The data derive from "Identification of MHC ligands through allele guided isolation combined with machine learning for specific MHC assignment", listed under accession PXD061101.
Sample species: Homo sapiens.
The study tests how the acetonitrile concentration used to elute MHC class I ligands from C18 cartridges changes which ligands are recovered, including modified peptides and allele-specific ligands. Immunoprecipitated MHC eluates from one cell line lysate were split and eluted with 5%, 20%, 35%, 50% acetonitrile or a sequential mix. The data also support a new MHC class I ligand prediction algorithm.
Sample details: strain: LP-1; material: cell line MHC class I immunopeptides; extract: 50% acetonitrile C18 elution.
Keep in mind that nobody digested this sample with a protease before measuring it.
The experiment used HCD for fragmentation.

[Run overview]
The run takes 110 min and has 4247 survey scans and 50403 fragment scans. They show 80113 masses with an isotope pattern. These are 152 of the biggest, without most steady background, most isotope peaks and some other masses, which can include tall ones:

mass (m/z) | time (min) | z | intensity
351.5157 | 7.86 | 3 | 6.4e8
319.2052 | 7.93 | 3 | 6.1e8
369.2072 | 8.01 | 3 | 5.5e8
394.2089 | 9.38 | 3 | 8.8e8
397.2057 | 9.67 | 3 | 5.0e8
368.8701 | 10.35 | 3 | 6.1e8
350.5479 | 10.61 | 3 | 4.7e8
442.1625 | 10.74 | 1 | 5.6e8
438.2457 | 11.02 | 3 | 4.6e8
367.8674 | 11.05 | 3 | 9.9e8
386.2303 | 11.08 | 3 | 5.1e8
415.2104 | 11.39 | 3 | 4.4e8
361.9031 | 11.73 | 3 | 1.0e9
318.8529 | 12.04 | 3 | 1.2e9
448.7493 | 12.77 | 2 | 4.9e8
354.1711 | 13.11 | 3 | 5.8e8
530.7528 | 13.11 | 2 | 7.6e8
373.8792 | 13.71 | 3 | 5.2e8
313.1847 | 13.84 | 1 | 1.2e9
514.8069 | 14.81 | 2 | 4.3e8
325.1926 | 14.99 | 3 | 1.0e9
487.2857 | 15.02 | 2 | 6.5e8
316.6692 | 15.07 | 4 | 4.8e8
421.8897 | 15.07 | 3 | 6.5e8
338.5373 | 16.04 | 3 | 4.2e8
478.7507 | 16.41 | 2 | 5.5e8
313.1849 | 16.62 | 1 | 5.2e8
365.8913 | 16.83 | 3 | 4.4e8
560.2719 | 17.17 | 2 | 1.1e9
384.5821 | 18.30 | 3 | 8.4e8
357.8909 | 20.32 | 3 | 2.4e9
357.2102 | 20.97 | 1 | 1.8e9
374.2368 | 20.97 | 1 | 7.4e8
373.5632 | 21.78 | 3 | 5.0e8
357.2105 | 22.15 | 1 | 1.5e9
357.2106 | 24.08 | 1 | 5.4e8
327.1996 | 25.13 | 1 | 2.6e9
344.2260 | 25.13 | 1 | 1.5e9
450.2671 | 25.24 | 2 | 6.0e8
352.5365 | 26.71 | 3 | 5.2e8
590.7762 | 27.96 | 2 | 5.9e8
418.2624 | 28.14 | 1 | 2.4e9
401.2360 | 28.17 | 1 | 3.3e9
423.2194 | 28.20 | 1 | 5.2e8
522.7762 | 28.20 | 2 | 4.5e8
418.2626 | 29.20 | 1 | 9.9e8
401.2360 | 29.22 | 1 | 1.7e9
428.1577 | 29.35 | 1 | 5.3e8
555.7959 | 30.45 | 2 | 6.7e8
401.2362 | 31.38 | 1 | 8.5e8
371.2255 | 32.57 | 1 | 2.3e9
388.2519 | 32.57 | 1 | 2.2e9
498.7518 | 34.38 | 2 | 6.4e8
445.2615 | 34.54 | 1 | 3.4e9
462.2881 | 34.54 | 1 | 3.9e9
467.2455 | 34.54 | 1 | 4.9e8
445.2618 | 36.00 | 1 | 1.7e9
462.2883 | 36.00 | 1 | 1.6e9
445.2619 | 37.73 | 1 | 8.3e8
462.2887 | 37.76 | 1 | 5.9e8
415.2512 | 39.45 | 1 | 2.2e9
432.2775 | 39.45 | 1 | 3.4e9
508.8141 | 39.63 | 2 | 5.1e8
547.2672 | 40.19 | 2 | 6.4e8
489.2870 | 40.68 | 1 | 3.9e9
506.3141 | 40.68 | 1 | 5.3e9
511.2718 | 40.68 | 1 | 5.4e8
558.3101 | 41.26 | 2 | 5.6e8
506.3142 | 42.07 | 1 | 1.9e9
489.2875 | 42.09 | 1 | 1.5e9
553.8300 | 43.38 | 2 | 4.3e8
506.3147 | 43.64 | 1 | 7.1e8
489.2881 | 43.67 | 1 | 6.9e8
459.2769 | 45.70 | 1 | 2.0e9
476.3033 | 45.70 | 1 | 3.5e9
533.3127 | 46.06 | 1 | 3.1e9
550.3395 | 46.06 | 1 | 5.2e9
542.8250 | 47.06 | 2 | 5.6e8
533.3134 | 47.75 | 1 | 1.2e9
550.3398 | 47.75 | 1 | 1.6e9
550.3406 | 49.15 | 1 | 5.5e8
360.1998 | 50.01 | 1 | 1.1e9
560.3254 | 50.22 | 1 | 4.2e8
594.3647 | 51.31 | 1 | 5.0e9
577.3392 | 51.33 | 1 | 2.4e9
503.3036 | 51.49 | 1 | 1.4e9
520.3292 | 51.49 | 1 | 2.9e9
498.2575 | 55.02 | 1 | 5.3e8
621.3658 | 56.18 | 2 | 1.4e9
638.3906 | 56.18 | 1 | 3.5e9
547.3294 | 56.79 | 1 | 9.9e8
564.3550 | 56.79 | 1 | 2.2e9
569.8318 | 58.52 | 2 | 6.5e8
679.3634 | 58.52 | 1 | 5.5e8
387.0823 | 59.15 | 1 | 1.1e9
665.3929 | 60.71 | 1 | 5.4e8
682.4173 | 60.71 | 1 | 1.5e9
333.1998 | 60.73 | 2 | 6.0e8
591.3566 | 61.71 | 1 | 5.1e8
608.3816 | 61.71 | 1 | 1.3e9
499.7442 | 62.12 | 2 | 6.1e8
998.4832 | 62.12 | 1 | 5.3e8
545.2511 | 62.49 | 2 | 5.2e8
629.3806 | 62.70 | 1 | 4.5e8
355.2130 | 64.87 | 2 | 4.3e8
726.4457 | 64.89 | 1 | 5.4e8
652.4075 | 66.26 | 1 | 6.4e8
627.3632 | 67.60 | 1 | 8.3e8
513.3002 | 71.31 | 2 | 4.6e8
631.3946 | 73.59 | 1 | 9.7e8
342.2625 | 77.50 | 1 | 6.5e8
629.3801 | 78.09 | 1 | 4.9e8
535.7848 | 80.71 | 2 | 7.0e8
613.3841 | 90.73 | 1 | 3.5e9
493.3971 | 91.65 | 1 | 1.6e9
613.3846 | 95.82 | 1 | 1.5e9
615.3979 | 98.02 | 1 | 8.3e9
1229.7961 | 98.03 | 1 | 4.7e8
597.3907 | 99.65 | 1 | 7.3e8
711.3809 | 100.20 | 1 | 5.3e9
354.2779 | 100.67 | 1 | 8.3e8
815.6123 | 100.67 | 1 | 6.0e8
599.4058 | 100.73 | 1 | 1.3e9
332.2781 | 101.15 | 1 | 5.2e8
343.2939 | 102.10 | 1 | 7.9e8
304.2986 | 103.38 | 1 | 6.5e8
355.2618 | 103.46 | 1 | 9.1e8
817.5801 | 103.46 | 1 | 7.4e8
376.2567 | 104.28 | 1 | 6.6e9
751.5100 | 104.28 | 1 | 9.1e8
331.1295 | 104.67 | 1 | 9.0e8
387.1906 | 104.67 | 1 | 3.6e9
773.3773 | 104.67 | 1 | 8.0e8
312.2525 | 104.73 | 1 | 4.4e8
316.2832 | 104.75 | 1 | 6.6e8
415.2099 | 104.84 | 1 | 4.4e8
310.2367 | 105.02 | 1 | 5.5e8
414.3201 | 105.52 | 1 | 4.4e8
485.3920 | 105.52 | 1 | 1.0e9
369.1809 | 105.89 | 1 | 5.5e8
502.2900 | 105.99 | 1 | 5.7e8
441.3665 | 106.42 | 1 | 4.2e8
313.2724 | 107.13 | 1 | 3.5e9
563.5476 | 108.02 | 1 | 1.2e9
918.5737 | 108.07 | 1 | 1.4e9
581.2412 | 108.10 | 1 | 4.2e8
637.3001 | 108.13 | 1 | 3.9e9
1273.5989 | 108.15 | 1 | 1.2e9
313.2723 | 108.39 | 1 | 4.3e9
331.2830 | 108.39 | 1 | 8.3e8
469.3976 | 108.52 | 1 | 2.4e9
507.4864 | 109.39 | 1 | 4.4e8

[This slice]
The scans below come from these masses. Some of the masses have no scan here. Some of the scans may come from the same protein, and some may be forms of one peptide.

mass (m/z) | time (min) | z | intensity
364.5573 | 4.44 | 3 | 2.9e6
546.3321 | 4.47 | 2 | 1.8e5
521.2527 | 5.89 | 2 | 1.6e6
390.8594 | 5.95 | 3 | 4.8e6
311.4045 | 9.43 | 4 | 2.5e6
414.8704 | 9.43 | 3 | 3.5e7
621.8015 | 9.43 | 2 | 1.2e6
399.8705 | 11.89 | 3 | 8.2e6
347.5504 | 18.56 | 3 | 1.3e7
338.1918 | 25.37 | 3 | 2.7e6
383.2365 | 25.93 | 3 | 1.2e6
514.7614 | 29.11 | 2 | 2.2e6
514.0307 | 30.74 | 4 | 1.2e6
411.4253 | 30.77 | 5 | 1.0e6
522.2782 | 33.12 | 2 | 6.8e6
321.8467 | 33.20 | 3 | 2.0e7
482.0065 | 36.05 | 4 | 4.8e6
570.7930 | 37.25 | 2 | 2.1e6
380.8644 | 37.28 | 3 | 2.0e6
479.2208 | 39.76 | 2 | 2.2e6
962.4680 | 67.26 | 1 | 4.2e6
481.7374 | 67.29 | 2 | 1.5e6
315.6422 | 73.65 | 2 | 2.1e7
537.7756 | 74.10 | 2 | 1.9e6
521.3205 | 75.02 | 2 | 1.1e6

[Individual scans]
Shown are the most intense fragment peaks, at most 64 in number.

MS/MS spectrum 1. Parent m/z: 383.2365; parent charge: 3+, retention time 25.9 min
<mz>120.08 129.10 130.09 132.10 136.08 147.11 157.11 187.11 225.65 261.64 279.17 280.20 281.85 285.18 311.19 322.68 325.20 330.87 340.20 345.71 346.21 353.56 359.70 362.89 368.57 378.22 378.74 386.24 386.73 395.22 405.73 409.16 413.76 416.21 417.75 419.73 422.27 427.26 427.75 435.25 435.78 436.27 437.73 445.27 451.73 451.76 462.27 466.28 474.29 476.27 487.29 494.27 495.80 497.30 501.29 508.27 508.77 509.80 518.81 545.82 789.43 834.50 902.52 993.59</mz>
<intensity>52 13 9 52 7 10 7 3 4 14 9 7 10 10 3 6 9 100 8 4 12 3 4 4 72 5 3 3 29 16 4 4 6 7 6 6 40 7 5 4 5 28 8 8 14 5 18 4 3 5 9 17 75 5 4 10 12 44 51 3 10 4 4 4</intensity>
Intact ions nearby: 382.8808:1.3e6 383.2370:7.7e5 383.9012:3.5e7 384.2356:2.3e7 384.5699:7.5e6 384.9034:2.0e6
Proposed peptides:
#1 HLRDPVAIVK | 90%
Protein: Large ribosomal subunit protein uL13m (MRPL13, Q9BYD1)
Fragment assignments:
129.10	y1-H2O
130.09	y1-NH3
147.11	y1
261.64	b4(2+)
359.70	b6(2+)
395.22	b7(2+)
451.76	b8(2+)
789.43	b7
902.52	b8

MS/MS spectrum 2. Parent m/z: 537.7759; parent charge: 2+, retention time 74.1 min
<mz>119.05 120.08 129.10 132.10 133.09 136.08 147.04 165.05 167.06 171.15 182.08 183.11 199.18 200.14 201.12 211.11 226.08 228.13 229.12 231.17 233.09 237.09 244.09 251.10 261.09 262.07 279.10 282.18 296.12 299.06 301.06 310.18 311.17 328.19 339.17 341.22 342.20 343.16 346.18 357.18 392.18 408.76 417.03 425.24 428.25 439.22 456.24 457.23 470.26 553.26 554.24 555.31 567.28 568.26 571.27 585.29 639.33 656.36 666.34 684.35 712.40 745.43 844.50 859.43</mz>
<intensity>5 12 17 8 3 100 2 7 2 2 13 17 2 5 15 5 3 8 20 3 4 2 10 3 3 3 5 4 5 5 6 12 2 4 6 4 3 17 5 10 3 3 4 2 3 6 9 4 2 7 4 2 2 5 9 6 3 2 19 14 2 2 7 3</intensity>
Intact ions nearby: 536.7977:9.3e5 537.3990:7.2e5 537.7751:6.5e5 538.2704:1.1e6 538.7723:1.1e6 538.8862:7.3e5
Proposed peptides: unidentified

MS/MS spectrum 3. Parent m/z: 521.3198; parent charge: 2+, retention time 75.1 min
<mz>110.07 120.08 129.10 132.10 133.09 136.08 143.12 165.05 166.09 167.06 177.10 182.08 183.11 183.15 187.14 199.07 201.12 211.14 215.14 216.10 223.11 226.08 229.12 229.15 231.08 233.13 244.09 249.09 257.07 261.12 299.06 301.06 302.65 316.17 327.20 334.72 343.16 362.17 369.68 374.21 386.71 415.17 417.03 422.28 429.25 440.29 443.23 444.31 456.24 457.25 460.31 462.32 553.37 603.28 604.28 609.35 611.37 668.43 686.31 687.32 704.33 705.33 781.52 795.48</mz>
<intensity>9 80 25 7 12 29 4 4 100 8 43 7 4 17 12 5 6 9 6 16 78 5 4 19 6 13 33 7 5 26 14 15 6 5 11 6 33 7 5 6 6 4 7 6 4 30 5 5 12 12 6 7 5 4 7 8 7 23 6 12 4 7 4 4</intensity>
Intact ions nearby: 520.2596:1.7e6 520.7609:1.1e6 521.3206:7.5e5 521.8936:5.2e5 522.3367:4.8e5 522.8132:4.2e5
Proposed peptides:
#1 YPIPTKLPL | 95%
Protein: Cyclic AMP-responsive element-binding protein 3-like protein 2 (CREB3L2, Q70SY1) (or a close relative)
Fragment assignments:
132.10	y1
136.08	Imm-Y
211.14	y2-H2O
229.15	y2
233.13	a2
261.12	b2
334.72	y6(2+)
374.21	b3
553.37	y5-H2O
668.43	y6
781.52	y7
795.48	b7-H2O
Further peaks fit a co-eluting peptide: NEVIM[+15.9949]TIGF, charge 2, m/z 520.26; its peaks: y1 166.09, y2 223.11, b2 244.09, b3 343.16, b4 456.24, b5 603.28, b6 704.33

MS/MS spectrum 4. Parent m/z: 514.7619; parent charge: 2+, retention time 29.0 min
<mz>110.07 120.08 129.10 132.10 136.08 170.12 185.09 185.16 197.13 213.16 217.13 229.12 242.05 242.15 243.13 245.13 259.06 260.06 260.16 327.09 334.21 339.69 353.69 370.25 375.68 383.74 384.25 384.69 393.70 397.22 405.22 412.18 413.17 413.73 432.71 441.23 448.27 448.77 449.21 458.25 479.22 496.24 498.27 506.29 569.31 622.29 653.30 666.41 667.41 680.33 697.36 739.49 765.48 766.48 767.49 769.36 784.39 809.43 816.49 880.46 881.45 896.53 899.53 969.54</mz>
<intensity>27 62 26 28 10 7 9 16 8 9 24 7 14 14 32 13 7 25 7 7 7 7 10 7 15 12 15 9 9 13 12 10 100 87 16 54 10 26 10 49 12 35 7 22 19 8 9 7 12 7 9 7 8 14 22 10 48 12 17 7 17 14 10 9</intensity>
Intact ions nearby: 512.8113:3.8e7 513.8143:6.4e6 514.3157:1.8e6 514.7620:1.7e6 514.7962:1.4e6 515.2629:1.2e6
Proposed peptides:
#1 FPSQATHQL | 99%
Protein: Nuclear receptor subfamily 4immunitygroup A member 1 (NR4A1, P22736)
Fragment assignments:
110.07	Imm-H
120.08	Imm-F
132.10	y1
217.13	a2
242.15	y2-H2O
243.13	y2-NH3
245.13	b2
260.16	y2
397.22	y3
432.71	y8-NH3(2+)
441.23	y8(2+)
449.21	b8(2+)
498.27	y4
569.31	y5
622.29	PSQATH internal
680.33	y6-NH3
697.36	y6
769.36	b7
784.39	y7
881.45	y8

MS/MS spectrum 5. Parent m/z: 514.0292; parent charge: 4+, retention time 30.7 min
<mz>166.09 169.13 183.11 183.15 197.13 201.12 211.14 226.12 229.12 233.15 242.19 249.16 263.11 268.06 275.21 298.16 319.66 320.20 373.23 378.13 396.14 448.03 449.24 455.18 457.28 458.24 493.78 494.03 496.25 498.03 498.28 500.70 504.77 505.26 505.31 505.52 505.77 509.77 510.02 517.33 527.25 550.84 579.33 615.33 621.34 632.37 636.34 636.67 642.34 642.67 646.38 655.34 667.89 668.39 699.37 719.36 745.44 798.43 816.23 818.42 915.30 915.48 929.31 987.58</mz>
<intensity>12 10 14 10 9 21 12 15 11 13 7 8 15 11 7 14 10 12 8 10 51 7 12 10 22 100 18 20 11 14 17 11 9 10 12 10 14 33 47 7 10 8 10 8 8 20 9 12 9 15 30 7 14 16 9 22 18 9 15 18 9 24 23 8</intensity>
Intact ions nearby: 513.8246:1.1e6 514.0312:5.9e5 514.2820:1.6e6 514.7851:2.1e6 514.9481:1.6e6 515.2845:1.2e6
Proposed peptides:
#1 KEDAM[+15.9949]KAYINKVEELKK | 99%
Protein: Acyl-CoA-binding protein (DBI, P07108)
Fragment assignments:
275.21	y2
373.23	y6(2+)
498.03	prec-CH4SO(4+)
498.28	prec-CH4SO(4+) M+1
509.77	prec-NH3(4+)
510.02	prec-NH3(4+) M+1
517.33	y4
527.25	b5-CH4SO
550.84	y9(2+)
632.37	y10(2+)
636.34	b16(3+)
636.67	b16(3+) M+1
642.34	y16(3+)
642.67	y16(3+) M+1
646.38	y5
655.34	b6-CH4SO
667.89	y11(2+)
668.39	y11(2+) M+1
745.44	y6
987.58	y8

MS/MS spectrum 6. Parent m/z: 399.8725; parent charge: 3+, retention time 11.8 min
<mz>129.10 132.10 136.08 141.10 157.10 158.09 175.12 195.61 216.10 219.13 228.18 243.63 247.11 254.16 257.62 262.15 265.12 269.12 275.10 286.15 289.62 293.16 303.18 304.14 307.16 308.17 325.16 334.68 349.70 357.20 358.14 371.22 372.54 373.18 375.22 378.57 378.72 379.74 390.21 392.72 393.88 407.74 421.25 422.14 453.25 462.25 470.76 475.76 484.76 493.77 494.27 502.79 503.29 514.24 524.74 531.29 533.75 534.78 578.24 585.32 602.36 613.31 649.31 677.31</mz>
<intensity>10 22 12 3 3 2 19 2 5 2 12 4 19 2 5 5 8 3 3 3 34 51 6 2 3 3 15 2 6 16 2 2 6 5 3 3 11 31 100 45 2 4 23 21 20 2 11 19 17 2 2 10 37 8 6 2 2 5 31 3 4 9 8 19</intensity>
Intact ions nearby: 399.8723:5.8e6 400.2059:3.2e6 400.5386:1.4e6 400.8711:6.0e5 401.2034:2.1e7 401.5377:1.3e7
Proposed peptides:
#1 EYM[+15.9949]RVISQR | 99%
Protein: Thioredoxin reductase-like selenoprotein T (SELENOT, P62341)
Fragment assignments:
136.08	Imm-Y
158.09	y1-NH3
175.12	y1
195.61	y3(2+)
216.10	SQ internal
265.12	a2
275.10	b2-H2O
286.15	y2-NH3
289.62	b4-H2O(2+)
303.18	y2
304.14	M[+15.9949]R internal
371.22	y6-NH3(2+)
373.18	y3-NH3
379.74	y6(2+)
390.21	y3
421.25	y7-CH4SO(2+)
422.14	b3-H2O
453.25	y7(2+)
502.79	y8-CH4SO(2+)
503.29	y4
534.78	y8(2+)
578.24	b4-H2O
602.36	y5
677.31	b5-H2O

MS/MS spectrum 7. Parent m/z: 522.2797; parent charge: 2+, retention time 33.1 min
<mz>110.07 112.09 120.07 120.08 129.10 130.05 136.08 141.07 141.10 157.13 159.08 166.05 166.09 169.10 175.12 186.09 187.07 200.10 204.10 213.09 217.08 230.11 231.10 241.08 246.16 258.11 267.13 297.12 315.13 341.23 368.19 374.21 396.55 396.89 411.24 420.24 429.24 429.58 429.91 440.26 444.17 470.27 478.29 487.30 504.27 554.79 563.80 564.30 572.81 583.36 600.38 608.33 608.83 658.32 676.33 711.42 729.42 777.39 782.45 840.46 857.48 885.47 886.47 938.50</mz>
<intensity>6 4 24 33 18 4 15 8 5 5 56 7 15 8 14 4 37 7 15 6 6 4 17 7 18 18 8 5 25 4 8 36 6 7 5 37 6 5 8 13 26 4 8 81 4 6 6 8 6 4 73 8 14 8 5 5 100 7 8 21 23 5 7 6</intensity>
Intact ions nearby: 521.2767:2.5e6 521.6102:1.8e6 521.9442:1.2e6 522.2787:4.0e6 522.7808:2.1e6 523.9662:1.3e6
Proposed peptides:
#1 DAQEILQAR | 99%
Protein: Protein transport protein Sec23B (SEC23B, Q15437)
Fragment assignments:
112.09	Imm-R-NH3
159.08	a2
175.12	y1
187.07	b2
200.10	AQ internal
230.11	QE-CO internal
246.16	y2
258.11	QE internal
297.12	b3-H2O
315.13	b3
374.21	y3
420.24	y7-H2O(2+)
429.24	y7(2+)
444.17	b4
470.27	y4-NH3
487.30	y4
583.36	y5-NH3
600.38	y5
711.42	y6-H2O
729.42	y6
840.46	y7-NH3
857.48	y7

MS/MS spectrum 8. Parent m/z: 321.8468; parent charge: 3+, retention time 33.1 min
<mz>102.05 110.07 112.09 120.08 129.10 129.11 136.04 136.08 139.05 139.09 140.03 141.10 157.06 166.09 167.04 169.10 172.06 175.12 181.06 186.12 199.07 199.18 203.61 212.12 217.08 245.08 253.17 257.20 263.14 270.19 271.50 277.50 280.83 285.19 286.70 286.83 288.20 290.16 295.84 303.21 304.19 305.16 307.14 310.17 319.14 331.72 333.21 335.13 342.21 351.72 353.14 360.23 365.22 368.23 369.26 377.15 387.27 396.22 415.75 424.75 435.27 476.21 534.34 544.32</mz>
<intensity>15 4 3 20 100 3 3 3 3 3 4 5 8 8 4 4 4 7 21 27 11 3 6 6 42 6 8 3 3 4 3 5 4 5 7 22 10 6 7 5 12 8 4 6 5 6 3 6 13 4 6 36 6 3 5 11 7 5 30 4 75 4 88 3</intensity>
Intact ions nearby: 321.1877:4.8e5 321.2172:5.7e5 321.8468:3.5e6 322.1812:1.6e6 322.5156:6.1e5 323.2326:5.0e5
Proposed peptides:
#1 DEGKVIRF | 95%
Protein: Zinc finger RNA-binding protein (ZFR, Q96KR1)
Fragment assignments:
102.05	Imm-E
112.09	Imm-R-NH3
120.08	Imm-F
166.09	y1
186.12	GK internal
217.08	a2
245.08	b2
270.19	IR internal
285.19	GKV internal
305.16	y2-NH3
331.72	y5(2+)
351.72	y6-NH3(2+)
360.23	y6(2+)
369.26	VIR internal
415.75	y7-H2O(2+)
424.75	y7(2+)
435.27	y3
534.34	y4

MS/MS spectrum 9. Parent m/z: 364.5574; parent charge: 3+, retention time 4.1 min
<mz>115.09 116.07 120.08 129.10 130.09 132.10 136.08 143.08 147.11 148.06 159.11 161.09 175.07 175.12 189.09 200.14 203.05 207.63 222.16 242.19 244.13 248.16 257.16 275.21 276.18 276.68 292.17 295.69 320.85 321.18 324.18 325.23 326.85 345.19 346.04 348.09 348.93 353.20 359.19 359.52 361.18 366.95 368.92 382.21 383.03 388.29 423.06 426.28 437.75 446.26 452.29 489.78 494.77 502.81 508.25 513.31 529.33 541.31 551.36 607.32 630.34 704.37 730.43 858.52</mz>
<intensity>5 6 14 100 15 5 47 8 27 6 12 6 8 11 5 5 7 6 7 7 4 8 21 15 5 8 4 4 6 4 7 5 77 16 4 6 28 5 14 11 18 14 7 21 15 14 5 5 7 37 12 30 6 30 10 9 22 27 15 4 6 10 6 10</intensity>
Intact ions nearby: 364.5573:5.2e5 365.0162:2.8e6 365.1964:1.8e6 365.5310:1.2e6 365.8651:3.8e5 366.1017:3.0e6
Proposed peptides:
#1 STRPVYLKK | 99%
Protein: Inner nuclear membrane protein Man1 (LEMD3, Q9Y2U8)
Fragment assignments:
129.10	y1-H2O
130.09	y1-NH3
136.08	Imm-Y
147.11	y1
161.09	a2
189.09	b2
275.21	y2
276.18	y4(2+)
345.19	b3
388.29	y3
452.29	y7(2+)
502.81	y8(2+)
513.31	a5
541.31	b5
551.36	y4
704.37	b6

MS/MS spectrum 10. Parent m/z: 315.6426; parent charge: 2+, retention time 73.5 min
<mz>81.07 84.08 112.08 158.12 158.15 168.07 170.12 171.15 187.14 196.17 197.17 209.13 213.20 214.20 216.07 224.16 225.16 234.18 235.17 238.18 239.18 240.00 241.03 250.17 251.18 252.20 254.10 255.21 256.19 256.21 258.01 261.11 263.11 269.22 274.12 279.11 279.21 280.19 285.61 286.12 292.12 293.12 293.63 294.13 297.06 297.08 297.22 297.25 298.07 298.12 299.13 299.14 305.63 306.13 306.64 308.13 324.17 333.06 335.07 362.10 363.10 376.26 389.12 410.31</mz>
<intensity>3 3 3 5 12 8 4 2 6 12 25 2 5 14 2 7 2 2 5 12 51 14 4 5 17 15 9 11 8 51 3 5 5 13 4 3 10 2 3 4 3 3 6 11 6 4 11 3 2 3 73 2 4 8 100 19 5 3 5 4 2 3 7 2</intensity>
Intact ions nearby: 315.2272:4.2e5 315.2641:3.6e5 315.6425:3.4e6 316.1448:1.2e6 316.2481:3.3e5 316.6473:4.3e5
Proposed peptides: no confident match

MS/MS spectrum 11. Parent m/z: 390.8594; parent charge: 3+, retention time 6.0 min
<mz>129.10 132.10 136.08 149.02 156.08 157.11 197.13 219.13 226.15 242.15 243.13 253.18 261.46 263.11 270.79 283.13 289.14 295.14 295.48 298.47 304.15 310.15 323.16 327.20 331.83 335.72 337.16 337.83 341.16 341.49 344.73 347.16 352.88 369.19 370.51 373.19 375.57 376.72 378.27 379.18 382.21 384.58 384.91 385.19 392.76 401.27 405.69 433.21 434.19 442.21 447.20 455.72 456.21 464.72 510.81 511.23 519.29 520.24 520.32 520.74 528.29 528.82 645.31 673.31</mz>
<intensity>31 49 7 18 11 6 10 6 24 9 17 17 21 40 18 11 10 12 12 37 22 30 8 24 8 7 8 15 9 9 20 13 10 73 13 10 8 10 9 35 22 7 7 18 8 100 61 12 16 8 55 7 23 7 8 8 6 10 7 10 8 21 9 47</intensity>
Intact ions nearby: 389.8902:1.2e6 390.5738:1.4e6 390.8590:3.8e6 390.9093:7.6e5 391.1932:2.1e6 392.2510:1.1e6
Proposed peptides:
#1 HRYSEHTQL | 98%
Protein: Serine/threonine-protein kinase SMG1 (SMG1, Q96Q15)
Fragment assignments:
132.10	y1
136.08	Imm-Y
242.15	y2-H2O
243.13	y2-NH3
337.16	b5(2+)
385.19	prec-NH3(3+)
405.69	b6(2+)
447.20	b7-H2O(2+)
456.21	b7(2+)
511.23	b8-H2O(2+)
520.24	b8(2+)
520.74	b8(2+) M+1
645.31	a5
673.31	b5

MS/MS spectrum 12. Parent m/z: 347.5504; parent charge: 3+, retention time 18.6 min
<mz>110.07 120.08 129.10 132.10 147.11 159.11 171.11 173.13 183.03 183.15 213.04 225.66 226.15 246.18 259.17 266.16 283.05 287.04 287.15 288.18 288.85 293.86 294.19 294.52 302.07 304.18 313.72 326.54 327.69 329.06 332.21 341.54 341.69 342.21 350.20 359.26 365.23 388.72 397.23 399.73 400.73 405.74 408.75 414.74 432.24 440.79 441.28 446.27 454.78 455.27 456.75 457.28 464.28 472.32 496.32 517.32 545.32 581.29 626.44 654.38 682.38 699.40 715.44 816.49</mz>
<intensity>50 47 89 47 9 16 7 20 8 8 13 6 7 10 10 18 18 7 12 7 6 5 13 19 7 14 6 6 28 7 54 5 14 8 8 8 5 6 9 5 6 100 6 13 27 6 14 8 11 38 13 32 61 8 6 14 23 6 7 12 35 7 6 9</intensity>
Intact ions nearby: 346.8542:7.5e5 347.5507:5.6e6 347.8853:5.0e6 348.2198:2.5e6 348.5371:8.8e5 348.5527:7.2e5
Proposed peptides:
#1 FRQIHKVL | 99%
Protein: Zinc finger RNA-binding protein (ZFR, Q96KR1)
Fragment assignments:
110.07	Imm-H
120.08	Imm-F
132.10	y1
287.15	b2-NH3
304.18	b2
341.54	prec-H2O(3+)
341.69	b5(2+)
359.26	y3
365.23	HKV internal
397.23	b6-NH3(2+)
405.74	b6(2+)
432.24	b3
446.27	b7-H2O(2+)
455.27	b7(2+)
496.32	y4
517.32	a4
545.32	b4
654.38	a5
682.38	b5

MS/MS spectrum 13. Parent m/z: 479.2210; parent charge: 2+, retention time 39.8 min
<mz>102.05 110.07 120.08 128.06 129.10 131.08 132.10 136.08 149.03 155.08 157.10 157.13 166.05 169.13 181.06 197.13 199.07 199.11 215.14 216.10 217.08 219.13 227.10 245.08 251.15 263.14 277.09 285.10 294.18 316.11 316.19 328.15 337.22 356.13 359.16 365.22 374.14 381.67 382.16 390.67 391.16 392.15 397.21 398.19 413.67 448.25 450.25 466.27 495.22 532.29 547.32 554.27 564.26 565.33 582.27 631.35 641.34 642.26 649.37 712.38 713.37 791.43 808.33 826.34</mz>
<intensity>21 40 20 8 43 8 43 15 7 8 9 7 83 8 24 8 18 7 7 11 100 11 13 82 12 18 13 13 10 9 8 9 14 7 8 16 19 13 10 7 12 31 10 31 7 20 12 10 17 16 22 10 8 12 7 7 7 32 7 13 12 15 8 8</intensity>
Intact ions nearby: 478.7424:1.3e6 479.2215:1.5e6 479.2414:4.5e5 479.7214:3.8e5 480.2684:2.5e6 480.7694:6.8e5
Proposed peptides:
#1 DELHM[+15.9949]PSL | 99%
Protein: TIP41-like protein (TIPRL, O75663)
Fragment assignments:
102.05	Imm-E
110.07	Imm-H
132.10	y1
217.08	a2
219.13	y2
245.08	b2
316.19	y3
382.16	HM[+15.9949]P internal
398.19	LHM[+15.9949] internal
413.67	b7(2+)
495.22	b4
582.27	y5-H2O
642.26	b5
649.37	y6-CH4SO
713.37	y6
808.33	b7-H2O
826.34	b7

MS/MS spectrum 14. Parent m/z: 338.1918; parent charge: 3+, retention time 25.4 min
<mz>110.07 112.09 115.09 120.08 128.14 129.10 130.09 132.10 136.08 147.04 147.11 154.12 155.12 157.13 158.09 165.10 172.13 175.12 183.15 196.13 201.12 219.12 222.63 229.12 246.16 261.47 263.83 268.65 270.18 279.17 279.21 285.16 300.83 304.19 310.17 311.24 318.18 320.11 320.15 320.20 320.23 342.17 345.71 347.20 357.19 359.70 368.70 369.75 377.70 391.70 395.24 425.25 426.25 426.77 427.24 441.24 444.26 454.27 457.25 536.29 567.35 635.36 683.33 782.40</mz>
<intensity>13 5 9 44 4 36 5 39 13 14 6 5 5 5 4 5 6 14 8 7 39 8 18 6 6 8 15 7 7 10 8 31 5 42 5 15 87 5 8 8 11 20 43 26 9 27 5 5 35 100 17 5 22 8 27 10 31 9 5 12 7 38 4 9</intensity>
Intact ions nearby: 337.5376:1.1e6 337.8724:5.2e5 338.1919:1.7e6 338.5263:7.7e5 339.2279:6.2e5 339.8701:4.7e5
Proposed peptides:
#1 VERLHM[+15.9949]VL | 99%
Protein: SWI/SNF-related matrix-associated actin-dependent regulator of chromatin subfamily A member 5 (SMARCA5, O60264)
Fragment assignments:
110.07	Imm-H
112.09	Imm-R-NH3
132.10	y1
201.12	a2
229.12	b2
318.18	b5(2+)
391.70	b6(2+)
425.25	y7-CH4SO(2+)
441.24	b7(2+)
457.25	y7(2+)
536.29	ERLH internal
635.36	b5
782.40	b6

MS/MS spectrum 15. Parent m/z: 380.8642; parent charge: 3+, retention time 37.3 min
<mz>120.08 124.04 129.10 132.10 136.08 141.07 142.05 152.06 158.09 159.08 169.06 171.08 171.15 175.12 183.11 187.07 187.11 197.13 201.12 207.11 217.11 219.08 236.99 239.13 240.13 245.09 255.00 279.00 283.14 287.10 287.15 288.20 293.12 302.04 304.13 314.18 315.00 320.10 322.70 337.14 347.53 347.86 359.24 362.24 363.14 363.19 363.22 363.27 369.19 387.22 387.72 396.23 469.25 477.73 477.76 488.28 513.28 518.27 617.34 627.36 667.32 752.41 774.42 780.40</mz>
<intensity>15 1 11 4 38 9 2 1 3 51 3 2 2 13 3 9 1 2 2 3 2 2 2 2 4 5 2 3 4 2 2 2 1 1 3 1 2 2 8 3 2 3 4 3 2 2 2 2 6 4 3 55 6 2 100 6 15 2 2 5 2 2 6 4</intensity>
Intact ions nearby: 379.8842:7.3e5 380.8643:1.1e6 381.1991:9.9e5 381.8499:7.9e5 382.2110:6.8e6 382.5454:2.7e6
Proposed peptides:
#1 DAYFREALR | 99%
Protein: SWI/SNF-related matrix-associated actin-dependent regulator of chromatin subfamily A member 5 (SMARCA5, O60264) (or a close relative)
Fragment assignments:
120.08	Imm-F
136.08	Imm-Y
158.09	y1-NH3
159.08	a2
169.06	b2-H2O
175.12	y1
187.07	b2
288.20	y2
314.18	y5-NH3(2+)
322.70	y5(2+)
359.24	y3
387.22	y6-H2O(2+)
387.72	y6-NH3(2+)
396.23	y6(2+)
469.25	y7-NH3(2+)
477.76	y7(2+)
488.28	y4
513.28	y8(2+)
627.36	y5-NH3
774.42	y6-NH3

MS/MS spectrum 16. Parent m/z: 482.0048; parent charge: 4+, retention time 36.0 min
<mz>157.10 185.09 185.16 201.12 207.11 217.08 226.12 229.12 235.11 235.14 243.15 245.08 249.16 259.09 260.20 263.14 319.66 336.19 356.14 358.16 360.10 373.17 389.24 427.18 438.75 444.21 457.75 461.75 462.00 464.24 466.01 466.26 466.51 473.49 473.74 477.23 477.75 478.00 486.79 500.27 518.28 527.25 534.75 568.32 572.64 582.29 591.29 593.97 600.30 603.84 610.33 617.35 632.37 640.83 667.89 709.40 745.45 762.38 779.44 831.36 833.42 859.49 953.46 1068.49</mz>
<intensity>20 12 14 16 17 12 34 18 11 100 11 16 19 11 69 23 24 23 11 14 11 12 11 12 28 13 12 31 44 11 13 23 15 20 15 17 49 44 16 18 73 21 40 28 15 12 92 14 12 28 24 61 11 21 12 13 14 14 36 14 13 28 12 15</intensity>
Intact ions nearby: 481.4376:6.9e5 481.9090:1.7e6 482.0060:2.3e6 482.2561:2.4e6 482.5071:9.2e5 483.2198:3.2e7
Compared with scan 5, the neutral mass is about 128.10 Da lighter. Moved by the same mass, divided by the ion's charge: scan 5's y4 to 389.24 (y3 here), y5 to 518.28 (y4 here), y6 to 617.35 (y5 here), y8 to 859.49 (y7 here), y9(2+) to 486.79 (y8(2+) here).
Proposed peptides:
#1 KEDAM[+15.9949]KAYINKVEELK | 99%
Protein: Acyl-CoA-binding protein (DBI, P07108)
Fragment assignments:
260.20	y2
356.14	b3-NH3
358.16	VEE internal
373.17	b3
389.24	y3
427.18	b4-NH3
444.21	b4
466.01	prec-CH4SO(4+)
466.26	prec-CH4SO(4+) M+1
466.51	prec-CH4SO(4+) M+2
477.75	prec-NH3(4+)
478.00	prec-NH3(4+) M+1
486.79	y8(2+)
500.27	y4-H2O
518.28	y4
527.25	b5-CH4SO
568.32	y9(2+)
603.84	y10(2+)
617.35	y5
667.89	y11(2+)
745.45	y6
833.42	b14(2+)
859.49	y7

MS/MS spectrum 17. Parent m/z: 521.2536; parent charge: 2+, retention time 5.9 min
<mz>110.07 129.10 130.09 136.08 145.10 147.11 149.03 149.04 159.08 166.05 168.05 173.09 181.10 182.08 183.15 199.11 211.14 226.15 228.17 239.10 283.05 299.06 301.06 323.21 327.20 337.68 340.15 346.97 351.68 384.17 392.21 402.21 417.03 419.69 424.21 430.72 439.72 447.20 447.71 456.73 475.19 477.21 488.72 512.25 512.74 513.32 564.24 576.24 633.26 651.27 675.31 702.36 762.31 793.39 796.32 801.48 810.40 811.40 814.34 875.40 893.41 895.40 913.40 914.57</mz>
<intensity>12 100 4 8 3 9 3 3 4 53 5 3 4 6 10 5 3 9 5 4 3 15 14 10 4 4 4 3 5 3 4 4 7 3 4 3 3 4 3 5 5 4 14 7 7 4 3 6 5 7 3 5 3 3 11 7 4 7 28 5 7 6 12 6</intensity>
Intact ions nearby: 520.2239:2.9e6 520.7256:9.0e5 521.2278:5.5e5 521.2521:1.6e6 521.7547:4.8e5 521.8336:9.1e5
Proposed peptides:
#1 KVYSSHTGY | 99%
Protein: Large ribosomal subunit protein uL13m (MRPL13, Q9BYD1)
Fragment assignments:
110.07	Imm-H
136.08	Imm-Y
182.08	y1
211.14	b2-NH3
228.17	b2
239.10	y2
340.15	y3
351.68	b6(2+)
402.21	b7(2+)
430.72	b8(2+)
475.19	YSSH internal
477.21	y4
512.25	prec-H2O(2+)
512.74	prec-NH3(2+)
564.24	y5
633.26	y6-H2O
651.27	y6
702.36	b6
796.32	y7-H2O
814.34	y7
895.40	y8-H2O
913.40	y8

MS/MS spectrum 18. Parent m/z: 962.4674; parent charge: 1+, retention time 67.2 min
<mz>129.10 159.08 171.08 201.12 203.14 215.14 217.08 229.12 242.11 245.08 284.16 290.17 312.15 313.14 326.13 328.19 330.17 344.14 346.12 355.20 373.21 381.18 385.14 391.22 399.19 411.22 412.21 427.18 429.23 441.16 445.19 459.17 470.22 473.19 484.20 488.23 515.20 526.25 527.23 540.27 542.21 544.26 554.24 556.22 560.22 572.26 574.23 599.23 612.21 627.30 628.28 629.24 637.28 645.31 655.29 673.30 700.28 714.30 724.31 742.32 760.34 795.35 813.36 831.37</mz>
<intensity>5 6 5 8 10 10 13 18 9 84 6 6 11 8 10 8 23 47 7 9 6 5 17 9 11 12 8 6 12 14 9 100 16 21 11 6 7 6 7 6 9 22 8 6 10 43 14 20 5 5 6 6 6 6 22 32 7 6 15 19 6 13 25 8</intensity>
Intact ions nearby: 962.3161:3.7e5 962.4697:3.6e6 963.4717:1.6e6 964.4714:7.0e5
Proposed peptides:
#1 DEVDLTSAL | 99%
Protein: Inosine-5'-monophosphate dehydrogenase 1 (IMPDH1, P20839)
Fragment assignments:
159.08	SA internal
201.12	EV-CO internal
203.14	y2
215.14	LT internal
217.08	a2
229.12	EV internal
245.08	b2
290.17	y3
312.15	DLT-H2O internal
328.19	VDL internal
330.17	DLT internal
344.14	b3
373.21	y4-H2O
391.22	y4
429.23	VDLT internal
441.16	b4-H2O
459.17	b4
544.26	a5
554.24	b5-H2O
572.26	b5
645.31	a6
655.29	b6-H2O
673.30	b6
742.32	b7-H2O
760.34	b7
813.36	b8-H2O
831.37	b8

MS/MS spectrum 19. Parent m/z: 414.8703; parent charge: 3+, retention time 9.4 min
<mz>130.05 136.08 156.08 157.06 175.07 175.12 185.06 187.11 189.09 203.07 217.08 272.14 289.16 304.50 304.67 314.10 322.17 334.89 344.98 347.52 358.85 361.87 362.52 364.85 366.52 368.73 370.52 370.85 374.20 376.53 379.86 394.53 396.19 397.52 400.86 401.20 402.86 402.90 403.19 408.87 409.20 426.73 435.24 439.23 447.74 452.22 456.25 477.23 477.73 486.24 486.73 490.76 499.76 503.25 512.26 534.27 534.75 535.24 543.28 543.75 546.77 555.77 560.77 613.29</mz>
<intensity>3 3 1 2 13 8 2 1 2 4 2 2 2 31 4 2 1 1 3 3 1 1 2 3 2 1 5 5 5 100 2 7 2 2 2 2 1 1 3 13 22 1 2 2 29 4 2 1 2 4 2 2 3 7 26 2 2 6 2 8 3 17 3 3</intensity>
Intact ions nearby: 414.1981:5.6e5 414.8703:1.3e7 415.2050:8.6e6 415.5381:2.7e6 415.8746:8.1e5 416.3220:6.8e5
Proposed peptides:
#1 DSEFRRYNR | 99%
Protein: Deoxynucleotidyltransferase terminal-interacting protein 2 (DNTTIP2, Q5QJE6)
Fragment assignments:
136.08	Imm-Y
175.07	a2
175.12	y1
185.06	b2-H2O
203.07	b2
272.14	y2-NH3
289.16	y2
304.50	y6(3+)
304.67	y4(2+)
314.10	b3-H2O
347.52	y7(3+)
374.20	y5-NH3(2+)
376.53	y8(3+)
396.19	b6(2+)
408.87	prec-H2O(3+)
409.20	prec-NH3(3+)
447.74	y6-NH3(2+)
452.22	y3
456.25	y6(2+)
477.73	b7(2+)
512.26	y7-NH3(2+)
534.75	b8(2+)
555.77	y8-NH3(2+)

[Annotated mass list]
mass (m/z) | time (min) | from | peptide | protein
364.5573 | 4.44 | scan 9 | STRPVYLKK | LEMD3
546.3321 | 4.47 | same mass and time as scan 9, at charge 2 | STRPVYLKK | LEMD3
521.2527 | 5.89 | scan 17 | KVYSSHTGY | MRPL13
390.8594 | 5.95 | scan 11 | HRYSEHTQL | SMG1
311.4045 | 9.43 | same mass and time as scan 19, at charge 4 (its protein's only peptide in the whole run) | DSEFRRYNR | DNTTIP2 (rests on one peptide)
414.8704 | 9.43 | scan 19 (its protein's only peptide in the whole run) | DSEFRRYNR | DNTTIP2 (rests on one peptide)
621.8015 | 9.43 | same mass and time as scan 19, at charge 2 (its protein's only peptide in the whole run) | DSEFRRYNR | DNTTIP2 (rests on one peptide)
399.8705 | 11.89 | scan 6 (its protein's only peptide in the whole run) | EYM[+15.9949]RVISQR | SELENOT (rests on one peptide)
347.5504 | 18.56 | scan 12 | FRQIHKVL | ZFR
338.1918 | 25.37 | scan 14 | VERLHM[+15.9949]VL | SMARCA5
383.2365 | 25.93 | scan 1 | HLRDPVAIVK | MRPL13
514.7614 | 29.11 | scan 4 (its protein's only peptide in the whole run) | FPSQATHQL | NR4A1 (rests on one peptide)
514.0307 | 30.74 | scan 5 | KEDAM[+15.9949]KAYINKVEELKK | DBI
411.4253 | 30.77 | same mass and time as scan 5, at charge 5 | KEDAM[+15.9949]KAYINKVEELKK | DBI
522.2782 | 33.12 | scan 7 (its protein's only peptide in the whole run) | DAQEILQAR | SEC23B (rests on one peptide)
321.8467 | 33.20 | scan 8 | DEGKVIRF | ZFR
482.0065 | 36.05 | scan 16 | KEDAM[+15.9949]KAYINKVEELK | DBI
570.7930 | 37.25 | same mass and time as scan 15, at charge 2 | DAYFREALR | SMARCA5 (or a close relative)
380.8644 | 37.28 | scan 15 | DAYFREALR | SMARCA5 (or a close relative)
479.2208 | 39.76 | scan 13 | DELHM[+15.9949]PSL | TIPRL
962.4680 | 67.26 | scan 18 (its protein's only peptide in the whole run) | DEVDLTSAL | IMPDH1 (rests on one peptide)
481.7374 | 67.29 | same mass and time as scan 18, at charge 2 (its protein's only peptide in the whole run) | DEVDLTSAL | IMPDH1 (rests on one peptide)
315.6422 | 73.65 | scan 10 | not assigned | -
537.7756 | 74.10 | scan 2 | not assigned | -
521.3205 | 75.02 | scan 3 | YPIPTKLPL | CREB3L2 (or a close relative)

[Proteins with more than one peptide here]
- Scans 1 and 17: 2 peptides of Large ribosomal subunit protein uL13m (MRPL13, Q9BYD1). These scans cover residues 75-83 and 96-105 of its 178 residues.
- Scans 5 and 16: 2 peptides of Acyl-CoA-binding protein (DBI, P07108). These scans cover residues 67-83 of its 87 residues.
- Scans 8 and 12: 2 peptides of Zinc finger RNA-binding protein (ZFR, Q96KR1). These scans cover residues 575-582 and 1023-1030 of its 1074 residues.
- Scans 14 and 15: 2 peptides of SWI/SNF-related matrix-associated actin-dependent regulator of chromatin subfamily A member 5 (SMARCA5, O60264). These scans cover residues 381-388 and 745-753 of its 1052 residues. 1 of the peptides could also come from a close relative.